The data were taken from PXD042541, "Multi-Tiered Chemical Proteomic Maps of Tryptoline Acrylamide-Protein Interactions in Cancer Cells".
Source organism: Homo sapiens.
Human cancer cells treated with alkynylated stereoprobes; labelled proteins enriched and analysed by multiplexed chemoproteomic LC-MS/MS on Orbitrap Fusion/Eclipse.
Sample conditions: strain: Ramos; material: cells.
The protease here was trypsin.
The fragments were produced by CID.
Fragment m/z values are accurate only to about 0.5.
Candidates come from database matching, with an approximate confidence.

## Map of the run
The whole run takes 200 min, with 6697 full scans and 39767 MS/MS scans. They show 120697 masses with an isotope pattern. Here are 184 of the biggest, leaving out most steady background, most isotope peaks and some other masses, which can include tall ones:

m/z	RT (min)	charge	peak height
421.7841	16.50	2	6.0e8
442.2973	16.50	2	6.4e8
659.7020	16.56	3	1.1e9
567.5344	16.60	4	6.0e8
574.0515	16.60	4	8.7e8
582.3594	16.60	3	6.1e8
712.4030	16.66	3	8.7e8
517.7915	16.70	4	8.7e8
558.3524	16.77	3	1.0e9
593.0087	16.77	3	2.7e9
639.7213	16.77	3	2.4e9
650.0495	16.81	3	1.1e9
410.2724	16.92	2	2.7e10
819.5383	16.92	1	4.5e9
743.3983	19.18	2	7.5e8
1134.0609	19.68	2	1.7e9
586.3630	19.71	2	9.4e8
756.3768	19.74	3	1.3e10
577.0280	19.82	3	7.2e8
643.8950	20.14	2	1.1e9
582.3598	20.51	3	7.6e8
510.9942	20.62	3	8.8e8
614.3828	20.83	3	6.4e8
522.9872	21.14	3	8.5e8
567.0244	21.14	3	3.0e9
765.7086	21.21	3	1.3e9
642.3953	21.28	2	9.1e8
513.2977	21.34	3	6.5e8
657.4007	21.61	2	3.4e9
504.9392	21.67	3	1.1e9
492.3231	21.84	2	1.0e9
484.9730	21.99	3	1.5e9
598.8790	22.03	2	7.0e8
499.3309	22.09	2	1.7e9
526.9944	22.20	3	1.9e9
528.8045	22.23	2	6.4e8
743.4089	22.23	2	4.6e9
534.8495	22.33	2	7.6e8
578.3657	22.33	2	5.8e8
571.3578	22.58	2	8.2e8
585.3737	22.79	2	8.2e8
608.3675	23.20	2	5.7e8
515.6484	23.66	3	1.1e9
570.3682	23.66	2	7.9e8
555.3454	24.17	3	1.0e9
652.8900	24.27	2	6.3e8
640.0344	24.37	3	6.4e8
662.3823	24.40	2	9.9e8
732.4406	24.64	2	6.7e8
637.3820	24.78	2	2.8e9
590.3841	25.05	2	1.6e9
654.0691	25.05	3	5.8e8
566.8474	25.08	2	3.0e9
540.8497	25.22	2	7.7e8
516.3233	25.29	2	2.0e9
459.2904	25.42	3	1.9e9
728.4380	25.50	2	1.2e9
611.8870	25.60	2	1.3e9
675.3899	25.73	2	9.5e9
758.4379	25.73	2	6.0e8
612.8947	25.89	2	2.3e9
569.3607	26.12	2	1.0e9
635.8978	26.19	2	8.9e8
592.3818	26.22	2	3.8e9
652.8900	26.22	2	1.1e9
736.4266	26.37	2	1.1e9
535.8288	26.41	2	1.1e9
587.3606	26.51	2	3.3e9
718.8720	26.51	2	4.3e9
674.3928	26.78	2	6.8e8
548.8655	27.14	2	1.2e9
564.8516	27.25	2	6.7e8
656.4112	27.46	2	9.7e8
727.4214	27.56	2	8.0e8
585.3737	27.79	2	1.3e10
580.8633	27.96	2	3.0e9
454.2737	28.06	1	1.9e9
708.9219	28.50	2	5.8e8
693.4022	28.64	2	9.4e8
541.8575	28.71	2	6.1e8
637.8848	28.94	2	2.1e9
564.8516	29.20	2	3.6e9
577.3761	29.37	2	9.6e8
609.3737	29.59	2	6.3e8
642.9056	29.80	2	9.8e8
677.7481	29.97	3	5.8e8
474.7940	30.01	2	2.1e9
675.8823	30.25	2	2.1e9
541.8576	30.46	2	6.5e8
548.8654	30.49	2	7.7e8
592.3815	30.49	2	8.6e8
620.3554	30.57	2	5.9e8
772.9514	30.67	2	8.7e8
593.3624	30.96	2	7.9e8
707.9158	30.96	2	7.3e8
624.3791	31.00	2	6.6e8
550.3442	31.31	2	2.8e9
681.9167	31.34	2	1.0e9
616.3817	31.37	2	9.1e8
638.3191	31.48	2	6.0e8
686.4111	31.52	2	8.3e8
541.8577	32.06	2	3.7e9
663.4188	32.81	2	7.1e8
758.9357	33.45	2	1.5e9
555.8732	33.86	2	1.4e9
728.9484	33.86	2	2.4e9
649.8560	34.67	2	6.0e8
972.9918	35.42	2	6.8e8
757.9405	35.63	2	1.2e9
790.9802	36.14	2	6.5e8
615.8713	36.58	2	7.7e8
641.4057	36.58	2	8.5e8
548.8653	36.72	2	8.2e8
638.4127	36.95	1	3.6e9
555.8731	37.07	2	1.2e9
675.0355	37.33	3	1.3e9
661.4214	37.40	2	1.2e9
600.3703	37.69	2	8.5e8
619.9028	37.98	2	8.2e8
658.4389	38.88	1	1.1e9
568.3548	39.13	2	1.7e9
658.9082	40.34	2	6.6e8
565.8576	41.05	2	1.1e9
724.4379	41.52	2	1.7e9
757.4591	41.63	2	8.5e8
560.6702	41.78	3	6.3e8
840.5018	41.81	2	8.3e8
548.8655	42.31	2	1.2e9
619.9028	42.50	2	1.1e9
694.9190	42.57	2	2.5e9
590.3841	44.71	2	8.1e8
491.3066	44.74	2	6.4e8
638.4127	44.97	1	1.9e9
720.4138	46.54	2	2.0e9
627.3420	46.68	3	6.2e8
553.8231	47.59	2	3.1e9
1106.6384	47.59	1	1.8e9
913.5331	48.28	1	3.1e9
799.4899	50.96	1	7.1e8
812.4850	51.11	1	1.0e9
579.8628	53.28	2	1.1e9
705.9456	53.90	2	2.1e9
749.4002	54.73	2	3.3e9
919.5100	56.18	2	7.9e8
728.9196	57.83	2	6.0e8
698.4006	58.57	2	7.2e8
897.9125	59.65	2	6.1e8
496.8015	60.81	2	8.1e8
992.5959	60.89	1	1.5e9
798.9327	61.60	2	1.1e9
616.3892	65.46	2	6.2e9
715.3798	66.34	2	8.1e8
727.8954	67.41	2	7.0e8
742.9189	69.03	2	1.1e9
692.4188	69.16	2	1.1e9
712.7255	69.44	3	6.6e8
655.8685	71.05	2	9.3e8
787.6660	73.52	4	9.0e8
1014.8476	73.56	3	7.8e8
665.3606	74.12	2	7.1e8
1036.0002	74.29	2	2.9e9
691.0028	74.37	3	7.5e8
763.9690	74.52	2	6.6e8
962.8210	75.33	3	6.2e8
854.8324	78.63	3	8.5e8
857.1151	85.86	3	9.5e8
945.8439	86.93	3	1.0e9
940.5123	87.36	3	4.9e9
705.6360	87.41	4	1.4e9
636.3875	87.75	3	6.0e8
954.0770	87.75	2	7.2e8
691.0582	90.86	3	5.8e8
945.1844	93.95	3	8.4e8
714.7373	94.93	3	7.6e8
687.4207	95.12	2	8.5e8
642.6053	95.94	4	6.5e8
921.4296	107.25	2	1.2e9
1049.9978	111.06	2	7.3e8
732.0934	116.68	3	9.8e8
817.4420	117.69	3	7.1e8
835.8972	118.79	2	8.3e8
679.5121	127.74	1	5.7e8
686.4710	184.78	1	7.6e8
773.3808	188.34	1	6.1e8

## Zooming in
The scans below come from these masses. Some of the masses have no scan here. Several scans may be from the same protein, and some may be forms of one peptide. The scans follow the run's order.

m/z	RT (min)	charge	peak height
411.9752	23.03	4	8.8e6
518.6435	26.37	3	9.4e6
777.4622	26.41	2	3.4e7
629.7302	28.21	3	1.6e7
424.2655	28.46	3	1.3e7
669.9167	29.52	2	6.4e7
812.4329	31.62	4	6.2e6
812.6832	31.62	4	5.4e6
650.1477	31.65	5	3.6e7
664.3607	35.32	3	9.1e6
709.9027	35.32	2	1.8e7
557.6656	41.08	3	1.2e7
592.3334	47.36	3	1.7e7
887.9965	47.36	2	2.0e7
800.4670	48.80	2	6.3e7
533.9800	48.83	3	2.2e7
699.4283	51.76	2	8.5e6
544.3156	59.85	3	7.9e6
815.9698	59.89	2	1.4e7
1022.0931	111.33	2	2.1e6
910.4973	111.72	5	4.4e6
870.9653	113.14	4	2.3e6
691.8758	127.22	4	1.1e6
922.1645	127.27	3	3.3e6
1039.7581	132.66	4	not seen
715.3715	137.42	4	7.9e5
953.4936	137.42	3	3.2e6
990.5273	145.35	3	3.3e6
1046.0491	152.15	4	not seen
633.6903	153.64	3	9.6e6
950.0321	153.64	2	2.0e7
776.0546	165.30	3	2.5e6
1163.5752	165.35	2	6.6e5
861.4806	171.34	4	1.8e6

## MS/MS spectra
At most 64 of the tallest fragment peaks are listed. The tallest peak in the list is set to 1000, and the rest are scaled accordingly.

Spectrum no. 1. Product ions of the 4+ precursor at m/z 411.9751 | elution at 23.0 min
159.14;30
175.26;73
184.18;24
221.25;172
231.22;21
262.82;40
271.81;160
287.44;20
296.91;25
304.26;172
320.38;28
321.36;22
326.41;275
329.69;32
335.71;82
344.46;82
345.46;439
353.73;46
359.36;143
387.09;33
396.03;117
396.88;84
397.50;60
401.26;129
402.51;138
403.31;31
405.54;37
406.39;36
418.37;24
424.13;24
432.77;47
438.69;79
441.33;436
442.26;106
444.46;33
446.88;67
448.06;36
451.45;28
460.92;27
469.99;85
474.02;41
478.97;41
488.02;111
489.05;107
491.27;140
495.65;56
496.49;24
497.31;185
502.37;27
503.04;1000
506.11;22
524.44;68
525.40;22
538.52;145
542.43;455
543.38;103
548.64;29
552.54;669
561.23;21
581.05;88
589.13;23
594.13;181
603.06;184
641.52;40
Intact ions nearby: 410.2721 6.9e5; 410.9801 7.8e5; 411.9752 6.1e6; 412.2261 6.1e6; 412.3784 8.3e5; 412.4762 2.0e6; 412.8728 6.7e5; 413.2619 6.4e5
Matched peaks: y1 175.26; y2 304.26; y3 441.33; y3++ 221.25; y4 542.43; y4++ 271.81; y5 641.52; b3++ 345.46; b5++ 503.04; b6++ 552.54; b7++ 603.06; b9+++ 491.27; y7-H2O++ 469.99; b7-H2O++ 594.13; immonium W 159.14; y3 isotope 442.26; y4 isotope 543.38
Match: [TMTpro]-RLDEWVTHER (0.99)
From: Histone acetyltransferase KAT5 (KAT5, Q92993)

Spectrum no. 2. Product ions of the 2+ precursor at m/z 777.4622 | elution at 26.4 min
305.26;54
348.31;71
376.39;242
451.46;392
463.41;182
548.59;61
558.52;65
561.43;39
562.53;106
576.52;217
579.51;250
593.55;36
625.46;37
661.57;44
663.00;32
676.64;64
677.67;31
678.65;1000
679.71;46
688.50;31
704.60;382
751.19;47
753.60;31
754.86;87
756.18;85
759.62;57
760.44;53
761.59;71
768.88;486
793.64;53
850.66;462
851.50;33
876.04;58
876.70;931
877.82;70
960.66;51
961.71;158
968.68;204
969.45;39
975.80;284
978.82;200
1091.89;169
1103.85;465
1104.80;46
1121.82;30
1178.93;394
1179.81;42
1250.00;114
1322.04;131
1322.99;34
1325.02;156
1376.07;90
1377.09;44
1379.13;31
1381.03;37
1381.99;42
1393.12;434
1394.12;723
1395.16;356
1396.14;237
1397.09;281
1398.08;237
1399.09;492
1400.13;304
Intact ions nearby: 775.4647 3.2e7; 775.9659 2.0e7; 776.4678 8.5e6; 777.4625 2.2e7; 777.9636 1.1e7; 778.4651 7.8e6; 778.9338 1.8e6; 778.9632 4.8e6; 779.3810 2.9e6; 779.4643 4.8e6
Matched peaks: y1 451.46; y2 579.51; y3 678.65; y4 793.64; y5 850.66; y6 978.82; y7 1091.89; y8 1178.93; b1 376.39; b2 463.41; b3 576.52; b4 704.60; b5 761.59; b6 876.70; b7 975.80; b8 1103.85; y2-NH3 562.53; y3-NH3 661.57; y6-H2O 960.66; y6-NH3 961.71; b3-H2O 558.52; a1 348.31; a3 548.59; a4 676.64; precursor-H2O++ 768.88; y3 isotope 679.71; y5 isotope 851.50; b6 isotope 877.82; b8 isotope 1104.80; y8 isotope 1179.81
Match: [TMTpro]-ASLQGDVQK[TMTpro] (0.99)
From: Kinetochore protein NDC80 homolog (NDC80, O14777)

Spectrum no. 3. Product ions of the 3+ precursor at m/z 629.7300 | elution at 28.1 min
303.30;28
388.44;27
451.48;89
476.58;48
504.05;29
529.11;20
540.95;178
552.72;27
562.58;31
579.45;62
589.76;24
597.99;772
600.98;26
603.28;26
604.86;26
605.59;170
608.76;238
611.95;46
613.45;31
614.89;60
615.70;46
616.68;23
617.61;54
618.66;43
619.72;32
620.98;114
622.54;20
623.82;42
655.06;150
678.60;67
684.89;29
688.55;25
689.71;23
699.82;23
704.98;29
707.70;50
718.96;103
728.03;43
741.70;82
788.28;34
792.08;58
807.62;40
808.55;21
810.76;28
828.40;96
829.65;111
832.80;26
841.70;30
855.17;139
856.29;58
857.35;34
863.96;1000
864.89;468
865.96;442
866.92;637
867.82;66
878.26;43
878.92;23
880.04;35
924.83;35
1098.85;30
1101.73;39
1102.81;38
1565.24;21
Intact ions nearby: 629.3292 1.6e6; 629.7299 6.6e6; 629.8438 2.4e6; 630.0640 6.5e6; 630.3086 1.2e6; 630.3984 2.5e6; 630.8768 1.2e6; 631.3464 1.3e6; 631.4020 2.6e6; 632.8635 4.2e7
Matched peaks: y1 451.48; y2 579.45; y3 678.60; y4 807.62; y7++ 741.70; b3++ 476.58; b4++ 540.95; b5++ 605.59; b6++ 655.06; b7++ 718.96; y4 isotope 808.55
Match: [TMTpro]-TLK[TMTpro]EEVQK[TMTpro] (0.90)
From: Kinetochore protein NDC80 homolog (NDC80, O14777)

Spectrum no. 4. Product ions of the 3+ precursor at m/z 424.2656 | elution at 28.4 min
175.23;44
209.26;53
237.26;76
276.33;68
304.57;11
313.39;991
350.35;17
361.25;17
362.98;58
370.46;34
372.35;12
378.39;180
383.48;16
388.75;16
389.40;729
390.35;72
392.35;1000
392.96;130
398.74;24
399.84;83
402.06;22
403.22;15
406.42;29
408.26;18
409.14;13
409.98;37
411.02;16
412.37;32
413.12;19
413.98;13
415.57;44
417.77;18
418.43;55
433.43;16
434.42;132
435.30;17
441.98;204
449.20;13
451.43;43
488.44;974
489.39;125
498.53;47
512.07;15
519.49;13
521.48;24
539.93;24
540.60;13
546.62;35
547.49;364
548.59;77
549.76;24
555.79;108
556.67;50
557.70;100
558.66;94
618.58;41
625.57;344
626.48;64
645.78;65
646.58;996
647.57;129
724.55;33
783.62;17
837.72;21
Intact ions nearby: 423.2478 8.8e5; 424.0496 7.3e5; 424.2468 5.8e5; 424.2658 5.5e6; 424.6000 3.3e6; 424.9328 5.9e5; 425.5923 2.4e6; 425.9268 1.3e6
Matched peaks: y1 175.23; y2 276.33; y3 389.40; y4 488.44; y5 625.57; y5++ 313.39; y6 724.55; y6++ 362.98; y7 837.72; b1 434.42; b2 547.49; b3 646.58; b4 783.62; b4++ 392.35; b5++ 441.98; b6++ 498.53; a1 406.42; a3 618.58; y3 isotope 390.35; b1 isotope 435.30; y4 isotope 489.39; b2 isotope 548.59; y5 isotope 626.48; b3 isotope 647.57
Match: [TMTpro]-ELVHVITR (0.99)
From: Inositol-pentakisphosphate 2-kinase (IPPK, Q9H8X2)

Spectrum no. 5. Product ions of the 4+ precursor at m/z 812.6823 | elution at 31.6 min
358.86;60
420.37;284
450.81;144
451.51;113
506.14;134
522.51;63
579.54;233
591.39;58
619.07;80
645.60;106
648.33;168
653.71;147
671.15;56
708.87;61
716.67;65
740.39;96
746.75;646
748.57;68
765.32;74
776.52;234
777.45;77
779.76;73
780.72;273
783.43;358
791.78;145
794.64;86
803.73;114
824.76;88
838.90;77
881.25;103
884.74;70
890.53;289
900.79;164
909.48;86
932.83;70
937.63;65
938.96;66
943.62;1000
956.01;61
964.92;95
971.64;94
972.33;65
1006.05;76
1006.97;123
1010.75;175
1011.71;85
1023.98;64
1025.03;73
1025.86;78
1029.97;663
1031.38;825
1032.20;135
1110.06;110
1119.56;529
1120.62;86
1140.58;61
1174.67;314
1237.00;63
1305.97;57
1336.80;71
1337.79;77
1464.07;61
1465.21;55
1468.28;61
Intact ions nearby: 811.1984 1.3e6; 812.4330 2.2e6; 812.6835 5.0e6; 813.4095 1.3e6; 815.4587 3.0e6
Matched peaks: y1 451.51; y2 522.51; y3 579.54; y4 716.67; y4++ 358.86; y5 803.73; y6 900.79; y7 1029.97; y9 1305.97; y9++ 653.71; y12++ 956.01; y15++ 1119.56; y15+++ 746.75; y17+++ 824.76; y21+++ 943.62; b1 420.37; b4 645.60; b5 776.52; b7 1010.75; b7++ 506.14; b9++ 619.07; b10 1337.79; b13++ 971.64; b13+++ 648.33; b15++ 1110.06; b15+++ 740.39; b16+++ 783.43; b19+++ 890.53; b20+++ 909.48; a5 748.57; b5 isotope 777.45; b7 isotope 1011.71
Match: [TMTpro]-DPAGMPHPETGK[TMTpro]DLYEPSHGAK[TMTpro] via the M+1 peak (0.99)
From: Bifunctional 3'-phosphoadenosine 5'-phosphosulfate synthase 1 (PAPSS1, O43252)

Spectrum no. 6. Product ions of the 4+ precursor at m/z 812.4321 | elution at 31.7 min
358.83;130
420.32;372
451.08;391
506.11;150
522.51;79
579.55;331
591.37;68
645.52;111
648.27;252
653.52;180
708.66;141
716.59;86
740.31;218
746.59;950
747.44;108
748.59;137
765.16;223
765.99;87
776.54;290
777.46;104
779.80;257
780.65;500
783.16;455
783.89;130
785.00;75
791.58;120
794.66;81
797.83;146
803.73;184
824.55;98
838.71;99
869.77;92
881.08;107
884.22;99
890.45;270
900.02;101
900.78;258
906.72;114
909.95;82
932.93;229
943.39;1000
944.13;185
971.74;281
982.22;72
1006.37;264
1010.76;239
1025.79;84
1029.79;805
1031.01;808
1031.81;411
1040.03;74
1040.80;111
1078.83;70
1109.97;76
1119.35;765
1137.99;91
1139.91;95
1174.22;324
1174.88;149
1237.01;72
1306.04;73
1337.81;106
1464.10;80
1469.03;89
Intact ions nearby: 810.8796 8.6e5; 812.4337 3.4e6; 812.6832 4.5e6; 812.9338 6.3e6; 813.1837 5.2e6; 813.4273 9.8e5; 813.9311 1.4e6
Matched peaks: y2 522.51; y3 579.55; y4 716.59; y5 803.73; y6 900.78; y6++ 451.08; y7 1029.79; y9 1306.04; y9++ 653.52; y13++ 1006.37; y15++ 1119.35; y15+++ 746.59; y21+++ 943.39; b1 420.32; b4 645.52; b5 776.54; b7 1010.76; b7++ 506.11; b10 1337.81; b13++ 971.74; b15++ 1109.97; b16++ 1174.22; b19+++ 890.45; a5 748.59; b5 isotope 777.46
Match: [TMTpro]-DPAGMPHPETGK[TMTpro]DLYEPSHGAK[TMTpro] (0.99)
From: Bifunctional 3'-phosphoadenosine 5'-phosphosulfate synthase 1 (PAPSS1, O43252)

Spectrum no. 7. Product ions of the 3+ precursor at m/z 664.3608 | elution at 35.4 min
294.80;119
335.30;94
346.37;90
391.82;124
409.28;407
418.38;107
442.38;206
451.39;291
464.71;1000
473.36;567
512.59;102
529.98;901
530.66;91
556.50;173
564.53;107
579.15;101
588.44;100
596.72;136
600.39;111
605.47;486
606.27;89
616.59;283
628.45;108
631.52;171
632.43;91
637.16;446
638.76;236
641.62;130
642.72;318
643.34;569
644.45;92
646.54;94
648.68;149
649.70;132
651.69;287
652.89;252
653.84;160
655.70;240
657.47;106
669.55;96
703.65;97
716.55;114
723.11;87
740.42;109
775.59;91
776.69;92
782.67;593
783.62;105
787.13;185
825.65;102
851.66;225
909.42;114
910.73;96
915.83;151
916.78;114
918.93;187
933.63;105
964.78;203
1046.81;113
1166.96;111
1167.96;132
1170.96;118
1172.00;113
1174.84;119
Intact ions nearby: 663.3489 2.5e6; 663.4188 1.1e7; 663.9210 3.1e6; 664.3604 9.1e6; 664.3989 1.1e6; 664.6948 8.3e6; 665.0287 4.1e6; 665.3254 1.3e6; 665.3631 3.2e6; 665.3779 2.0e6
Matched peaks: y1 451.39; y2 588.44; y3 703.65; y4++ 409.28; y5++ 473.36; y6++ 529.98; y7++ 605.47; y10++ 775.59; b1 442.38; b2 556.50; b3 669.55; b3++ 335.30; b4 782.67; b4++ 391.82; b5 933.63; b6 1046.81; b7 1174.84; b4 isotope 783.62
Match: [TMTpro]-HNIIC[Trioxidation]LQNDHK[TMTpro] (0.90)
From: 26S proteasome non-ATPase regulatory subunit 9 (PSMD9, O00233)

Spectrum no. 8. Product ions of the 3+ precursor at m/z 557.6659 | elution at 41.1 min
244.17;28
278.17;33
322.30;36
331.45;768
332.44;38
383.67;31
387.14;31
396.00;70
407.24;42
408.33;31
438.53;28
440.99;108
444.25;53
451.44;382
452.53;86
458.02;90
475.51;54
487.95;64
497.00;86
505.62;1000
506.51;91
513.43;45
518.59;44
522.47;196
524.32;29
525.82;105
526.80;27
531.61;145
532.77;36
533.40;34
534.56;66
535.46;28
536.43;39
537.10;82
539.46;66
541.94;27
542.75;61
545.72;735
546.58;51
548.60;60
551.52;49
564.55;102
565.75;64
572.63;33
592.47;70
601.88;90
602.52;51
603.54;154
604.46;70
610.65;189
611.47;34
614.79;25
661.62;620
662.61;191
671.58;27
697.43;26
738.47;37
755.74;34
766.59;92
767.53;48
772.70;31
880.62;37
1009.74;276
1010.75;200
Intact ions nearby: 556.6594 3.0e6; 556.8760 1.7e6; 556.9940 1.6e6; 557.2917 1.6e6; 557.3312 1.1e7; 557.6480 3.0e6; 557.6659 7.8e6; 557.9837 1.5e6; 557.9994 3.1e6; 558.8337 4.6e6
Matched peaks: y1 451.44; y2 564.55; y3 661.62; y3++ 331.45; y4++ 396.00; y6++ 534.56; b2 475.51; b3 603.54; b4 766.59; b5 880.62; b5++ 440.99; b6 1009.74; b6++ 505.62; b8++ 610.65; y1 isotope 452.53; b3 isotope 604.46; y3 isotope 662.61; b4 isotope 767.53; b6 isotope 1010.75
Match: [TMTpro]-AVQYNEPLK[TMTpro] via the M+1 peak (0.90); alternatively [TMTpro]-M[Oxidation]LGM[Oxidation]QIPIK[TMTpro] (0.05)
Different peptides fit this precursor.
From: Protein RRP5 homolog (PDCD11, Q14690)

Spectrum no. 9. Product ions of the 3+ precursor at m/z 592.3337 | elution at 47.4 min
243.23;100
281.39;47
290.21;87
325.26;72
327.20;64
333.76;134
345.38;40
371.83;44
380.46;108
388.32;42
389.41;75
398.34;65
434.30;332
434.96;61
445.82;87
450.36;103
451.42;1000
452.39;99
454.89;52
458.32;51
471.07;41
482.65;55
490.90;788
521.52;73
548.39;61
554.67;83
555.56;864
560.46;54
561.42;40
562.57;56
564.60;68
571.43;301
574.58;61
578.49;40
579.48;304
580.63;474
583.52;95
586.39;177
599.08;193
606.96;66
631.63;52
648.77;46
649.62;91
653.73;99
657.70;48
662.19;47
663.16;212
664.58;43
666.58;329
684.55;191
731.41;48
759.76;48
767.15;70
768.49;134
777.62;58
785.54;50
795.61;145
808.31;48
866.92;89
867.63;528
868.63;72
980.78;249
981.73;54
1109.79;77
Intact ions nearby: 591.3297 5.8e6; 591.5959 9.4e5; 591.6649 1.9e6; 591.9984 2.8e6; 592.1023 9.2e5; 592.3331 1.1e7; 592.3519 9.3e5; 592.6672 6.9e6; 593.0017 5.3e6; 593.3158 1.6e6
Matched peaks: y1 451.42; y2 579.48; y3 666.58; y3++ 333.76; y4 795.61; y4++ 398.34; y5++ 454.89; b4 768.49; b5 867.63; b5++ 434.30; b6 980.78; b6++ 490.90; b7 1109.79; b7++ 555.56; b8++ 599.08; b9++ 663.16; y3-NH3 649.62; y4-H2O 777.62; y5-H2O++ 445.82; precursor-H2O+++ 586.39; y1 isotope 452.39; b5 isotope 868.63; b6 isotope 981.73
Match: [TMTpro]-ANYDVLESQK[TMTpro] (0.99)
From: 26S proteasome non-ATPase regulatory subunit 9 (PSMD9, O00233)

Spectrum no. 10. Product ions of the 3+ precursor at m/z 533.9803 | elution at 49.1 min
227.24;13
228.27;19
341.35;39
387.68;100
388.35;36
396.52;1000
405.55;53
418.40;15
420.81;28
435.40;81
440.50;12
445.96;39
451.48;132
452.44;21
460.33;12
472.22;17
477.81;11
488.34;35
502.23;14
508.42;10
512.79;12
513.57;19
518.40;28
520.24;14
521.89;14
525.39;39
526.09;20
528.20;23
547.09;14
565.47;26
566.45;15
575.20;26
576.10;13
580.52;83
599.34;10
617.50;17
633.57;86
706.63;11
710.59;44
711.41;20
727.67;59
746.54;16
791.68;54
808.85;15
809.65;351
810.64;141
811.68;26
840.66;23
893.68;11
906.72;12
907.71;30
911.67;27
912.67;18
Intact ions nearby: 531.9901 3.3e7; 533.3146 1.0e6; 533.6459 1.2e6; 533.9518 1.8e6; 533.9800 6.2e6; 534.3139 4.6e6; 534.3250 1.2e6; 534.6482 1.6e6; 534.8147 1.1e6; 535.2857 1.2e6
Matched peaks: y1 451.48; y2 565.47; y4++ 396.52; y5++ 445.96; b3 710.59; b4 809.65; b4++ 405.55; b5 906.72; y4-H2O++ or y4-NH3++ 387.68; y1 isotope 452.44; b3 isotope 711.41; b4 isotope 810.64
Match: [TMTpro]-ELYVPENK[TMTpro] (0.99)
From: Bifunctional 3'-phosphoadenosine 5'-phosphosulfate synthase 1 (PAPSS1, O43252)

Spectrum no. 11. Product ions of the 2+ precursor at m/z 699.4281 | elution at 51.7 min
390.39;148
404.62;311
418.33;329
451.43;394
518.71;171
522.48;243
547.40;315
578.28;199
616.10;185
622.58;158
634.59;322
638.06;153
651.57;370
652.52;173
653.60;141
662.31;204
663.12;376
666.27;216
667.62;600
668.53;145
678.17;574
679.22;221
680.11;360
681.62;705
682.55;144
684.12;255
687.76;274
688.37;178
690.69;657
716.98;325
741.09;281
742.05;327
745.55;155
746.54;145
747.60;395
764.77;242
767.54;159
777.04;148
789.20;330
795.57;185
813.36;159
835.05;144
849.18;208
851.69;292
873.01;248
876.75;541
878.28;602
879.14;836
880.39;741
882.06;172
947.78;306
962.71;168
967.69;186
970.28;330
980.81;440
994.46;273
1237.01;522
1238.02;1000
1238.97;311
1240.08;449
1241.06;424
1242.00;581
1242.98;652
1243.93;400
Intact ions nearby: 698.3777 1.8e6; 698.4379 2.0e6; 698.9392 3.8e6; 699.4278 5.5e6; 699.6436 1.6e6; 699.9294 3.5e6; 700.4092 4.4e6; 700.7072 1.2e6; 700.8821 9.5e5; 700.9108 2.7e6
Matched peaks: y1 451.43; y2 522.48; y3 651.57; y4 764.77; y5 851.69; y6 980.81; b1 418.33; b2 547.40; b3 634.59; b4 747.60; b5 876.75; b6 947.78; y6-H2O 962.71; a1 390.39; precursor-H2O++ 690.69; y3 isotope 652.52
Match: [TMTpro]-LESLEAK[TMTpro] (0.99)
From: Kinetochore protein NDC80 homolog (NDC80, O14777)

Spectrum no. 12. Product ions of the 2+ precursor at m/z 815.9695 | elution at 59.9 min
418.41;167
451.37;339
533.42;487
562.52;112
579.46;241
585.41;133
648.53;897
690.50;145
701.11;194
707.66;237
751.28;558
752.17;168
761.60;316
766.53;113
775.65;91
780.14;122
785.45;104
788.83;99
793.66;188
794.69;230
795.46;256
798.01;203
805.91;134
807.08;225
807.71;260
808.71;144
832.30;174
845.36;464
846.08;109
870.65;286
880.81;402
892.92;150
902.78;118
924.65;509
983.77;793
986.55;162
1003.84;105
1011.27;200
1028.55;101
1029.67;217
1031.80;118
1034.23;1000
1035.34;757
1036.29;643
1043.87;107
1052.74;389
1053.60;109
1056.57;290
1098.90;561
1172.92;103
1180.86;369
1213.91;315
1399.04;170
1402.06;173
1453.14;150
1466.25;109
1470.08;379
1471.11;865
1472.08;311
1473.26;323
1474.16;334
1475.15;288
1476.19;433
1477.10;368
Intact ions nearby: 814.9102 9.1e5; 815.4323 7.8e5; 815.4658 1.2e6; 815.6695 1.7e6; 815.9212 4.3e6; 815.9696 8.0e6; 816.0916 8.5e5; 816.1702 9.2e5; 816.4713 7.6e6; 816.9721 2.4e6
Matched peaks: y1 451.37; y2 579.46; y3 707.66; y4 870.65; y5 983.77; y6 1098.90; y7 1213.91; b1 418.41; b2 533.42; b3 648.53; b4 761.60; b5 924.65; b6 1052.74; b7 1180.86; y2-NH3 562.52; y3-NH3 690.50; precursor-H2O++ 807.08; b6 isotope 1053.60
Match: [TMTpro]-LDDLYQQK[TMTpro] (0.99)
From: Kinetochore protein NDC80 homolog (NDC80, O14777)

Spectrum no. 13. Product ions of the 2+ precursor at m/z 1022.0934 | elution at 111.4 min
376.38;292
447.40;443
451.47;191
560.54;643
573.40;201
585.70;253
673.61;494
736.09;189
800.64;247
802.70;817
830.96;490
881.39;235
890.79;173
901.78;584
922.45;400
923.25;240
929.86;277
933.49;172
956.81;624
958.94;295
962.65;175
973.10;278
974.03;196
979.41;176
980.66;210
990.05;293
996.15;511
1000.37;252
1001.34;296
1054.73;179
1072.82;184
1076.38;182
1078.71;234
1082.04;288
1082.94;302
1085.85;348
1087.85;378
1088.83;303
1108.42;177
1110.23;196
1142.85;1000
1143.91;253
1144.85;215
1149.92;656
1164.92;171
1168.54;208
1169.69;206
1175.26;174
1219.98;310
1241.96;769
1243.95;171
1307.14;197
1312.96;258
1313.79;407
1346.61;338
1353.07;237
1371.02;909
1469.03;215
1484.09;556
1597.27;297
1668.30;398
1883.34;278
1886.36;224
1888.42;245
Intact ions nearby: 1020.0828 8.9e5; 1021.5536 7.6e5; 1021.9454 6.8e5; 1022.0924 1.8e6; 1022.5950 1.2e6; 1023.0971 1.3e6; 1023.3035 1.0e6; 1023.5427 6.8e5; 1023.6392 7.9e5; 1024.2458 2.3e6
Matched peaks: y7 800.64; y9 956.81; y10 1085.85; y11 1142.85; y12 1241.96; y13 1371.02; y14 1484.09; y15 1597.27; y16 1668.30; b1 376.38; b2 447.40; b3 560.54; b4 673.61; b5 802.70; b6 901.78; b7 958.94; b8 1087.85; b10 1243.95; b8 isotope 1088.83; y11 isotope 1143.91
Match: [TMTpro]-AALIEVGEGVNLSTIPR (0.99)
From: Paraneoplastic antigen-like protein 8A (PNMA8A, Q86V59)

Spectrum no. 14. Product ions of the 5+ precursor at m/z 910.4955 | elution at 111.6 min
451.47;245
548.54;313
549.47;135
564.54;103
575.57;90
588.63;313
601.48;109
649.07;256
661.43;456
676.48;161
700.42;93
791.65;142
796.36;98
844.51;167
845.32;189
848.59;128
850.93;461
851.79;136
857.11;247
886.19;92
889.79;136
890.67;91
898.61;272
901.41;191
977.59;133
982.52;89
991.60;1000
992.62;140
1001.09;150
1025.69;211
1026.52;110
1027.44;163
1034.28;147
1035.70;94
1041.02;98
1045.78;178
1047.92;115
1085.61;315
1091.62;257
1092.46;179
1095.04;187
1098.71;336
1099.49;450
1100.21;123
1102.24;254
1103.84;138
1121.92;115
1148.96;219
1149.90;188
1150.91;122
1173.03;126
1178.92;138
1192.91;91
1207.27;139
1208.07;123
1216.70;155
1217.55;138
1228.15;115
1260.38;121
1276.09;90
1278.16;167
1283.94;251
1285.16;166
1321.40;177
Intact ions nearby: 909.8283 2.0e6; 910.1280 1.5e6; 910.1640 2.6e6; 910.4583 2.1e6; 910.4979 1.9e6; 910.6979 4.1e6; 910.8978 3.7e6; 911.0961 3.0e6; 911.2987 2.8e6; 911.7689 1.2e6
Matched peaks: y1 451.47; y2 588.63; y16+++ 661.43; y21+++ 850.93; b6++ 649.07; b9++ 844.51; b14++ 1099.49; b10++ or y5 901.41; y21++ or b17-H2O++ 1276.09
Match: [TMTpro]-EDSK[TMTpro]LDYNNIPTVVFSHPPIGTVGLTEDEAIHK[TMTpro] (0.90)
From: Glutathione reductase, mitochondrial (GSR, P00390)

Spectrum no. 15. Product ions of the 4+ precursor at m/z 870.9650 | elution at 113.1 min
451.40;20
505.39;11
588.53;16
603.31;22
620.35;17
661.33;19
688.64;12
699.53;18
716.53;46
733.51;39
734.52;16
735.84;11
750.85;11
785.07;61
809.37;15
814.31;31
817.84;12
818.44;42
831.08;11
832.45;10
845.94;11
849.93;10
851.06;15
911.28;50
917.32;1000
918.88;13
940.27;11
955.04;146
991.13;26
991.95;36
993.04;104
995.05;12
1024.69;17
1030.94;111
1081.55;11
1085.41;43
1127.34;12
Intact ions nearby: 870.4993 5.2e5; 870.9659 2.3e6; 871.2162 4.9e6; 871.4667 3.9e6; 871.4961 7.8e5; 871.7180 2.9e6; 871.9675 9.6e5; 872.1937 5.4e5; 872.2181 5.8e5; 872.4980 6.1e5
Matched peaks: y16++ 991.13; y19+++ 785.07; y23+++ 917.32; y25+++ 993.04; y26+++ 1030.94; b6 733.51; b5-NH3 603.31; b6-NH3 716.53; b6 isotope 734.52
Match: LDYNNIPTVVFSHPPIGTVGLTEDEAIHK[TMTpro] (0.90)
From: Glutathione reductase, mitochondrial (GSR, P00390)

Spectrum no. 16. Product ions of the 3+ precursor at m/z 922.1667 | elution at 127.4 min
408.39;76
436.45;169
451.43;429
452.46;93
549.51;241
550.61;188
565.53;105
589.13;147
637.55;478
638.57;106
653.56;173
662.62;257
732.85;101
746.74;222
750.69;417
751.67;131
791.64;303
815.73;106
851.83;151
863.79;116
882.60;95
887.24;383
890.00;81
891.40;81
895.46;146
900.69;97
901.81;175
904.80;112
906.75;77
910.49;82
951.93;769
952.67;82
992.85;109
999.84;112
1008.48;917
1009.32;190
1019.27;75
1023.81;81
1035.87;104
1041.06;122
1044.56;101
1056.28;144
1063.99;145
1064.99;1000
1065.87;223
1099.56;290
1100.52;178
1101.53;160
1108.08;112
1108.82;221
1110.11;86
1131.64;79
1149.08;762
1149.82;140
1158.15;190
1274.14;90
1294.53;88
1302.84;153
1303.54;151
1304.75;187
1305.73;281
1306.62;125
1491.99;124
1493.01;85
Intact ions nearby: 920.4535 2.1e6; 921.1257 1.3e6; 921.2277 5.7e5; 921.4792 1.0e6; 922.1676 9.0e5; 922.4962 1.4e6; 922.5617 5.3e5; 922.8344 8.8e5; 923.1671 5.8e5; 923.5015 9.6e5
Matched peaks: y1 451.43; y3 637.55; y4 750.69; y5 863.79; y6 992.85; b8 1305.73; b8++ 653.56; b9++ 746.74; b11++ 851.83; b12++ 887.24; b13++ 951.93; b14++ 1008.48; b15++ 1064.99; b16++ 1108.08; b7++ or y8++ 589.13; y1 isotope 452.46; y3 isotope 638.57; y4 isotope 751.67; b8 isotope 1306.62
Match: [TMTpro]-RNQDNEDEWPLAEILSVK[TMTpro] (0.99)
From: Histone acetyltransferase KAT5 (KAT5, Q92993)

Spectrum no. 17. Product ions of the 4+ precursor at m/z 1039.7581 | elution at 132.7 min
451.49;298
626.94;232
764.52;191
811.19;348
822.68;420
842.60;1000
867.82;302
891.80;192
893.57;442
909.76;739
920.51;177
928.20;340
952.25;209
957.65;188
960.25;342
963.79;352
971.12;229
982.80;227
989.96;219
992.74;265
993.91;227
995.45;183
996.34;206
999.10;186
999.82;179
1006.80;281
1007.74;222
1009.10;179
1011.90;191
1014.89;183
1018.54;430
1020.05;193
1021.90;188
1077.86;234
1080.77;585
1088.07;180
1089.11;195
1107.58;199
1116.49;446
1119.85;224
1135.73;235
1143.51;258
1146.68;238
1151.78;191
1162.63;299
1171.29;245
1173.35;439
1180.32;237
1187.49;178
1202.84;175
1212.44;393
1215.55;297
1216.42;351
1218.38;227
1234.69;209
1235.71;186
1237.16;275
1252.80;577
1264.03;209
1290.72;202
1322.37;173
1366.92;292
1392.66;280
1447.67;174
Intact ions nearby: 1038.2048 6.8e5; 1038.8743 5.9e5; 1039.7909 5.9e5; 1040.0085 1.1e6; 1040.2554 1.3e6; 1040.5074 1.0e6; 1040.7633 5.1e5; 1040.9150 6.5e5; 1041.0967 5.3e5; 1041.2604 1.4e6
Matched peaks: y6 764.52; y7 893.57; y8 992.74; y10 1252.80; y11 1366.92; y14++ 842.60; y16++ 928.20; y17++ 963.79; y18++ 999.10; y20++ 1119.85; y22++ 1212.44; b5 822.68; b6 909.76; b7 1006.80; b8 1077.86; b10 1264.03; b13++ 811.19; b14++ 867.82; b16++ 960.25; b18++ 1080.77; b19++ 1116.49; b20++ 1151.78; b21++ 1180.32; b6-H2O 891.80; b21-H2O++ 1171.29; b7 isotope 1007.74
Match: [TMTpro]-IADAFSPASVDNQLNAQLAAGNPGYNPYVEC[Carbamidomethyl]QDSVR (0.90)
From: Lipolysis-stimulated lipoprotein receptor (LSR, Q86X29)

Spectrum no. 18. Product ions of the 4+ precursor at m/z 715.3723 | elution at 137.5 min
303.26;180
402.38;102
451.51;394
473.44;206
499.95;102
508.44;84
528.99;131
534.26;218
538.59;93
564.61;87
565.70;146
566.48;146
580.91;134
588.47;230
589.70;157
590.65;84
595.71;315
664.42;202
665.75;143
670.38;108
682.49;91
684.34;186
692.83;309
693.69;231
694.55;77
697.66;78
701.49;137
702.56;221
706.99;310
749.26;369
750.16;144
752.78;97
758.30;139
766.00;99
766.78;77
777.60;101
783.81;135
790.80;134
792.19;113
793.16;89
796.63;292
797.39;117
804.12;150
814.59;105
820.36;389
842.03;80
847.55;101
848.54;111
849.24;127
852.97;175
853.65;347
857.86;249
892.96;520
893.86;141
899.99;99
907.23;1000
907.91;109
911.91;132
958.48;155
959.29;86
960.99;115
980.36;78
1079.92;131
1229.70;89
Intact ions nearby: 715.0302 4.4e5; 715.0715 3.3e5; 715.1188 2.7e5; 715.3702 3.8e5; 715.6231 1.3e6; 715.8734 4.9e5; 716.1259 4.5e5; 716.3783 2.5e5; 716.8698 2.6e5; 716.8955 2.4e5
Matched peaks: y2 303.26; y3 402.38; y4 473.44; y5 588.47; y6 701.49; b10++ 692.83; b11++ 749.26; b14++ 892.96; b15++ 958.48; b17++ 1079.92
Match: [TMTpro]-HLLESTVNQGLSEAMNELDAVQR (0.99)
From: Kinetochore protein NDC80 homolog (NDC80, O14777)

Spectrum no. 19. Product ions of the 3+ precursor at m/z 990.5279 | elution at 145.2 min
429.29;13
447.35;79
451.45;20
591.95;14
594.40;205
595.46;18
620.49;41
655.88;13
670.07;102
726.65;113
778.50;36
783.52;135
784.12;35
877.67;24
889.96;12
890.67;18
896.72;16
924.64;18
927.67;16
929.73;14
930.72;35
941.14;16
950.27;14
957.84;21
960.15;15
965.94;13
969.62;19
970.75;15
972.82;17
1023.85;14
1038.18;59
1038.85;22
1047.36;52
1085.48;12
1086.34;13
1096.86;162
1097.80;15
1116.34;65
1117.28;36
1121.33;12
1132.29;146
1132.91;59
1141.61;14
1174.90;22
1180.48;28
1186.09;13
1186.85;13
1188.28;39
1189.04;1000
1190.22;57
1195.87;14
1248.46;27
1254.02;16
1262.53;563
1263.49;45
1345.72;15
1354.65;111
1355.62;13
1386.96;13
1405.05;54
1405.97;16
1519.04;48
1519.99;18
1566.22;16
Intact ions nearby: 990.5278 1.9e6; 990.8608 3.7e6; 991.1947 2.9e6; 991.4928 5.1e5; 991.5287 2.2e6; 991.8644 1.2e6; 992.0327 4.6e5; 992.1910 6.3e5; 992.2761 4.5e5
Matched peaks: y4 447.35; y5 594.40; y7 778.50; y8 877.67; y14 1519.04; b9++ 620.49; b10++ 670.07; b11++ 726.65; b17++ 1047.36; b18++ 1096.86; b19++ 1132.29; b20++ 1189.04; b21++ 1262.53; b23++ 1354.65; b17-H2O++ 1038.18; b12++ or a5 783.52; y5 isotope 595.46; y14 isotope 1519.99
Match: [TMTpro]-QHAAVLEEGVLNPETTVVAIFPSPM[Oxidation] (0.95)
From: Bifunctional 3'-phosphoadenosine 5'-phosphosulfate synthase 1 (PAPSS1, O43252)

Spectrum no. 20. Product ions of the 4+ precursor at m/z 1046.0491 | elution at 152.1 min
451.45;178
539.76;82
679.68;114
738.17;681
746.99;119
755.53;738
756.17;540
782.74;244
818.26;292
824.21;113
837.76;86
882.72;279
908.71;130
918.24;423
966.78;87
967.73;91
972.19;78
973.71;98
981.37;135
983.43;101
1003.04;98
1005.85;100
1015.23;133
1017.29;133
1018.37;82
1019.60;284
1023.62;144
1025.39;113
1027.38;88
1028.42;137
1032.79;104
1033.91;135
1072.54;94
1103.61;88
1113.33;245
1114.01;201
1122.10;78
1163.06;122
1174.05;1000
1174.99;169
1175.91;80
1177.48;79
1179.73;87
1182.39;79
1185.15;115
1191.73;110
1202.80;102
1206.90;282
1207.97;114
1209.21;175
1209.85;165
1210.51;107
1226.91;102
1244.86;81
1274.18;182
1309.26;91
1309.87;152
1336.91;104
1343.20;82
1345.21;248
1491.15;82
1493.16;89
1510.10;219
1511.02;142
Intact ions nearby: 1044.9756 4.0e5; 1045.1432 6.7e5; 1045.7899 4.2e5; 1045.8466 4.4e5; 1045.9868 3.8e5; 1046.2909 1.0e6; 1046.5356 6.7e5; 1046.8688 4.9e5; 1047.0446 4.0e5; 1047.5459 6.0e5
Matched peaks: y14++ 755.53; y22++ 1174.05; y23++ 1209.21; y25++ 1309.26; b10 1191.73; b17++ 918.24; b20++ 1072.54; b22++ 1177.48
Match: [TMTpro]-GEGAITSSAITTVAAEAPVLPLSTEPPAAPATSAYTC[Carbamidomethyl]FR via the M+1 peak (0.40)
From: Zinc finger protein 687 (ZNF687, Q8N1G0), if the peptide is right

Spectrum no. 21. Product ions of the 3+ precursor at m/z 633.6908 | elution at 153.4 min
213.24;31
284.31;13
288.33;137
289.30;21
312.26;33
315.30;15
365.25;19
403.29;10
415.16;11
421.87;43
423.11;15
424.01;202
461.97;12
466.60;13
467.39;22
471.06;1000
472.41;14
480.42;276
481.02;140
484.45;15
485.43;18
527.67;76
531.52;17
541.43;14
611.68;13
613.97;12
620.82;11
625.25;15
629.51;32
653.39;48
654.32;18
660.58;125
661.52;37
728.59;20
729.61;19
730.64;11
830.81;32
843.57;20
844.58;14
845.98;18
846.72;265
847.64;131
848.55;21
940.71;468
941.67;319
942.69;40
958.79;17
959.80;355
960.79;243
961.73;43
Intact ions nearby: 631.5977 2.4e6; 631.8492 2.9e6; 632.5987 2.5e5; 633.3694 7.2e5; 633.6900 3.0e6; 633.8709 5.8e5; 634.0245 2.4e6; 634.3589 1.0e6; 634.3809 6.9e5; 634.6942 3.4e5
Matched peaks: y2 288.33; y5 629.51; y6 728.59; y7 843.57; y8 940.71; y8++ 471.06; y9++ 527.67; b3 660.58; b4 846.72; b4++ 424.01; b5 959.80; b5++ 480.42; b3 isotope 661.52; b4 isotope 847.64; y8 isotope 941.67; b5 isotope 960.79
Match: [TMTpro]-LLEWLPDVPEDIR (0.99)
From: Patatin-like phospholipase domain-containing protein 2 (PNPLA2, Q96AD5)

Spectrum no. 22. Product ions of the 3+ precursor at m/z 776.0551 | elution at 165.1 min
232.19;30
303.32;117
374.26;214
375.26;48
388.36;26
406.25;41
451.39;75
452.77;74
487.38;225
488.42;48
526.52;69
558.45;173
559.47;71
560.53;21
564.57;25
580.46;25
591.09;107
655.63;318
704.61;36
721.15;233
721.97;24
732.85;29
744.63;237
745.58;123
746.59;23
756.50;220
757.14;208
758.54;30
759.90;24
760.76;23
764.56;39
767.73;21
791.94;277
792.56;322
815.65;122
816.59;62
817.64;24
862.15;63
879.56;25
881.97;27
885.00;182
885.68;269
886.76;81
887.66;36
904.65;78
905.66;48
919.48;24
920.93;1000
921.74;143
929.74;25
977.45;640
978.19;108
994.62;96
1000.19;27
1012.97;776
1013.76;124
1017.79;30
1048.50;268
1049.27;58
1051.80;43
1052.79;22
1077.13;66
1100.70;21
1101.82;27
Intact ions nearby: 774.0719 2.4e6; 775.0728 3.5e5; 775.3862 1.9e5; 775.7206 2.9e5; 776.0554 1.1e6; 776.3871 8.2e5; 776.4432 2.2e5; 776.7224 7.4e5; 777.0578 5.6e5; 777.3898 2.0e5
Matched peaks: y2 232.19; y3 303.32; y4 374.26; y5 487.38; y6 558.45; y7 744.63; y8 815.65; y10 1017.79; b4 704.61; b6 904.65; b7 1051.80; b8++ 591.09; b9++ 655.63; b10++ 721.15; b11++ 756.50; b12++ 791.94; b13++ 885.00; b14++ 920.93; b15++ 977.45; b16++ 1012.97; b17++ 1048.50; b5-NH3 758.54; y4 isotope 375.26; y5 isotope 488.42; y6 isotope 559.47; y7 isotope 745.58; y8 isotope 816.59; b6 isotope 905.66; b7 isotope 1052.79
Match: [TMTpro]-AQEAAEFEEMAAWALAAGR (0.99)
From: Paraneoplastic antigen-like protein 8A (PNMA8A, Q86V59)

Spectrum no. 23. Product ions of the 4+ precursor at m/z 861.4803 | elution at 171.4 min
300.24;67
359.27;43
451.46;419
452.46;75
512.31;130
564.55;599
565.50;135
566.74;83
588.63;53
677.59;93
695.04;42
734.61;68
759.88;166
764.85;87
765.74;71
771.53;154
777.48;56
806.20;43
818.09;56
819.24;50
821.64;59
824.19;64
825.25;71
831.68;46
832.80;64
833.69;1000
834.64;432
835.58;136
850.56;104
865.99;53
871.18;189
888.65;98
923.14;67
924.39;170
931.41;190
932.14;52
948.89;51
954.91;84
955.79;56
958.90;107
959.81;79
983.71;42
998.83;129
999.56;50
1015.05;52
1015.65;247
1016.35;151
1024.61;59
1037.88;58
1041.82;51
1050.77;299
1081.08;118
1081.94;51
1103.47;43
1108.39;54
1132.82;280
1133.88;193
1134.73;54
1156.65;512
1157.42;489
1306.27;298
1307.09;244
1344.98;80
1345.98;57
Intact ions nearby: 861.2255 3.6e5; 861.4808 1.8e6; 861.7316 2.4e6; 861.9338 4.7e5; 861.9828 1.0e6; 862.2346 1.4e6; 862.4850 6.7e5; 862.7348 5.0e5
Matched peaks: y1 451.46; y2 564.55; y3 677.59; y4 764.85; b4 734.61; b5 833.69; b8 1132.82; b10 1344.98; b3-H2O 588.63; y1 isotope 452.46; y2 isotope 565.50; b5 isotope 834.64; b8 isotope 1133.88; b10 isotope 1345.98
Match: [TMTpro]-TVTQVPSDPDPPAPLAEGAFLAEASLLK[TMTpro] (0.90)
From: Zinc finger protein 687 (ZNF687, Q8N1G0)

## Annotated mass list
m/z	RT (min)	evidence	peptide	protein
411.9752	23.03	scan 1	[TMTpro]-RLDEWVTHER	KAT5
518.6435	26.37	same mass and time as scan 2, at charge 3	[TMTpro]-ASLQGDVQK[TMTpro]	NDC80
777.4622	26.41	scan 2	[TMTpro]-ASLQGDVQK[TMTpro]	NDC80
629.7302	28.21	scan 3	[TMTpro]-TLK[TMTpro]EEVQK[TMTpro]	NDC80
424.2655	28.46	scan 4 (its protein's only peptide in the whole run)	[TMTpro]-ELVHVITR	IPPK (rests on one peptide)
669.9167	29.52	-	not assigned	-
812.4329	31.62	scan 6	[TMTpro]-DPAGMPHPETGK[TMTpro]DLYEPSHGAK[TMTpro]	PAPSS1
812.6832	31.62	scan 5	[TMTpro]-DPAGMPHPETGK[TMTpro]DLYEPSHGAK[TMTpro] via the M+1 peak	PAPSS1
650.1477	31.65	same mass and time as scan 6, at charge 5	[TMTpro]-DPAGMPHPETGK[TMTpro]DLYEPSHGAK[TMTpro]	PAPSS1
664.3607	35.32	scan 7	[TMTpro]-HNIIC[Trioxidation]LQNDHK[TMTpro]	PSMD9
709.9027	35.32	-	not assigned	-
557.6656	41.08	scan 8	[TMTpro]-AVQYNEPLK[TMTpro] via the M+1 peak	PDCD11
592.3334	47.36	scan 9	[TMTpro]-ANYDVLESQK[TMTpro]	PSMD9
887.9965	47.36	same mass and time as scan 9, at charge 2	[TMTpro]-ANYDVLESQK[TMTpro]	PSMD9
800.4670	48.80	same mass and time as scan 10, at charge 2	[TMTpro]-ELYVPENK[TMTpro]	PAPSS1
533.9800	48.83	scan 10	[TMTpro]-ELYVPENK[TMTpro]	PAPSS1
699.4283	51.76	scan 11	[TMTpro]-LESLEAK[TMTpro]	NDC80
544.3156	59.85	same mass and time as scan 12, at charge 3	[TMTpro]-LDDLYQQK[TMTpro]	NDC80
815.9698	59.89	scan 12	[TMTpro]-LDDLYQQK[TMTpro]	NDC80
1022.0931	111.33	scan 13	[TMTpro]-AALIEVGEGVNLSTIPR	PNMA8A
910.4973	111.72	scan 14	[TMTpro]-EDSK[TMTpro]LDYNNIPTVVFSHPPIGTVGLTEDEAIHK[TMTpro]	GSR
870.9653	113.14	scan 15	LDYNNIPTVVFSHPPIGTVGLTEDEAIHK[TMTpro]	GSR
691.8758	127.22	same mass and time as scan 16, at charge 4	[TMTpro]-RNQDNEDEWPLAEILSVK[TMTpro]	KAT5
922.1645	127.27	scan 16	[TMTpro]-RNQDNEDEWPLAEILSVK[TMTpro]	KAT5
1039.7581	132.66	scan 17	[TMTpro]-IADAFSPASVDNQLNAQLAAGNPGYNPYVEC[Carbamidomethyl]QDSVR	LSR
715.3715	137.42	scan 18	[TMTpro]-HLLESTVNQGLSEAMNELDAVQR	NDC80
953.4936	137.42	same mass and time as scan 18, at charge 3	[TMTpro]-HLLESTVNQGLSEAMNELDAVQR	NDC80
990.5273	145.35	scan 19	[TMTpro]-QHAAVLEEGVLNPETTVVAIFPSPM[Oxidation]	PAPSS1
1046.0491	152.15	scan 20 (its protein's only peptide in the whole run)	[TMTpro]-GEGAITSSAITTVAAEAPVLPLSTEPPAAPATSAYTC[Carbamidomethyl]FR via the M+1 peak (only a guess)	ZNF687, if the peptide is right (rests on one peptide)
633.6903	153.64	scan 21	[TMTpro]-LLEWLPDVPEDIR	PNPLA2
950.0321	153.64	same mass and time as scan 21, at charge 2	[TMTpro]-LLEWLPDVPEDIR	PNPLA2
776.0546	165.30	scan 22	[TMTpro]-AQEAAEFEEMAAWALAAGR	PNMA8A
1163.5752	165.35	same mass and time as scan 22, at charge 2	[TMTpro]-AQEAAEFEEMAAWALAAGR	PNMA8A
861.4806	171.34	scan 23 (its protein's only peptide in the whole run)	[TMTpro]-TVTQVPSDPDPPAPLAEGAFLAEASLLK[TMTpro]	ZNF687 (rests on one peptide)

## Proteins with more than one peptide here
- Scans 1 and 16: 2 peptides of Histone acetyltransferase KAT5 (KAT5, Q92993). These scans cover residues 18-35 and 53-62 of its 513 residues.
- Scans 2, 3, 11, 12 and 18: 5 peptides of Kinetochore protein NDC80 homolog (NDC80, O14777). These scans cover residues 265-271, 301-309, 502-517 and 540-562 of its 642 residues.
- Scans 5, 6, 10 and 19: 3 peptides of Bifunctional 3'-phosphoadenosine 5'-phosphosulfate synthase 1 (PAPSS1, O43252). These scans cover residues 236-243, 471-495 and 523-544 of its 624 residues.
- Scans 7 and 9: 2 peptides of 26S proteasome non-ATPase regulatory subunit 9 (PSMD9, O00233). These scans cover residues 39-48 and 77-87 of its 223 residues.
- Scans 13 and 22: 2 peptides of Paraneoplastic antigen-like protein 8A (PNMA8A, Q86V59). These scans cover residues 68-84 and 176-194 of its 439 residues.
- Scans 14 and 15: 2 peptides of Glutathione reductase, mitochondrial (GSR, P00390). These scans cover residues 402-434 of its 522 residues.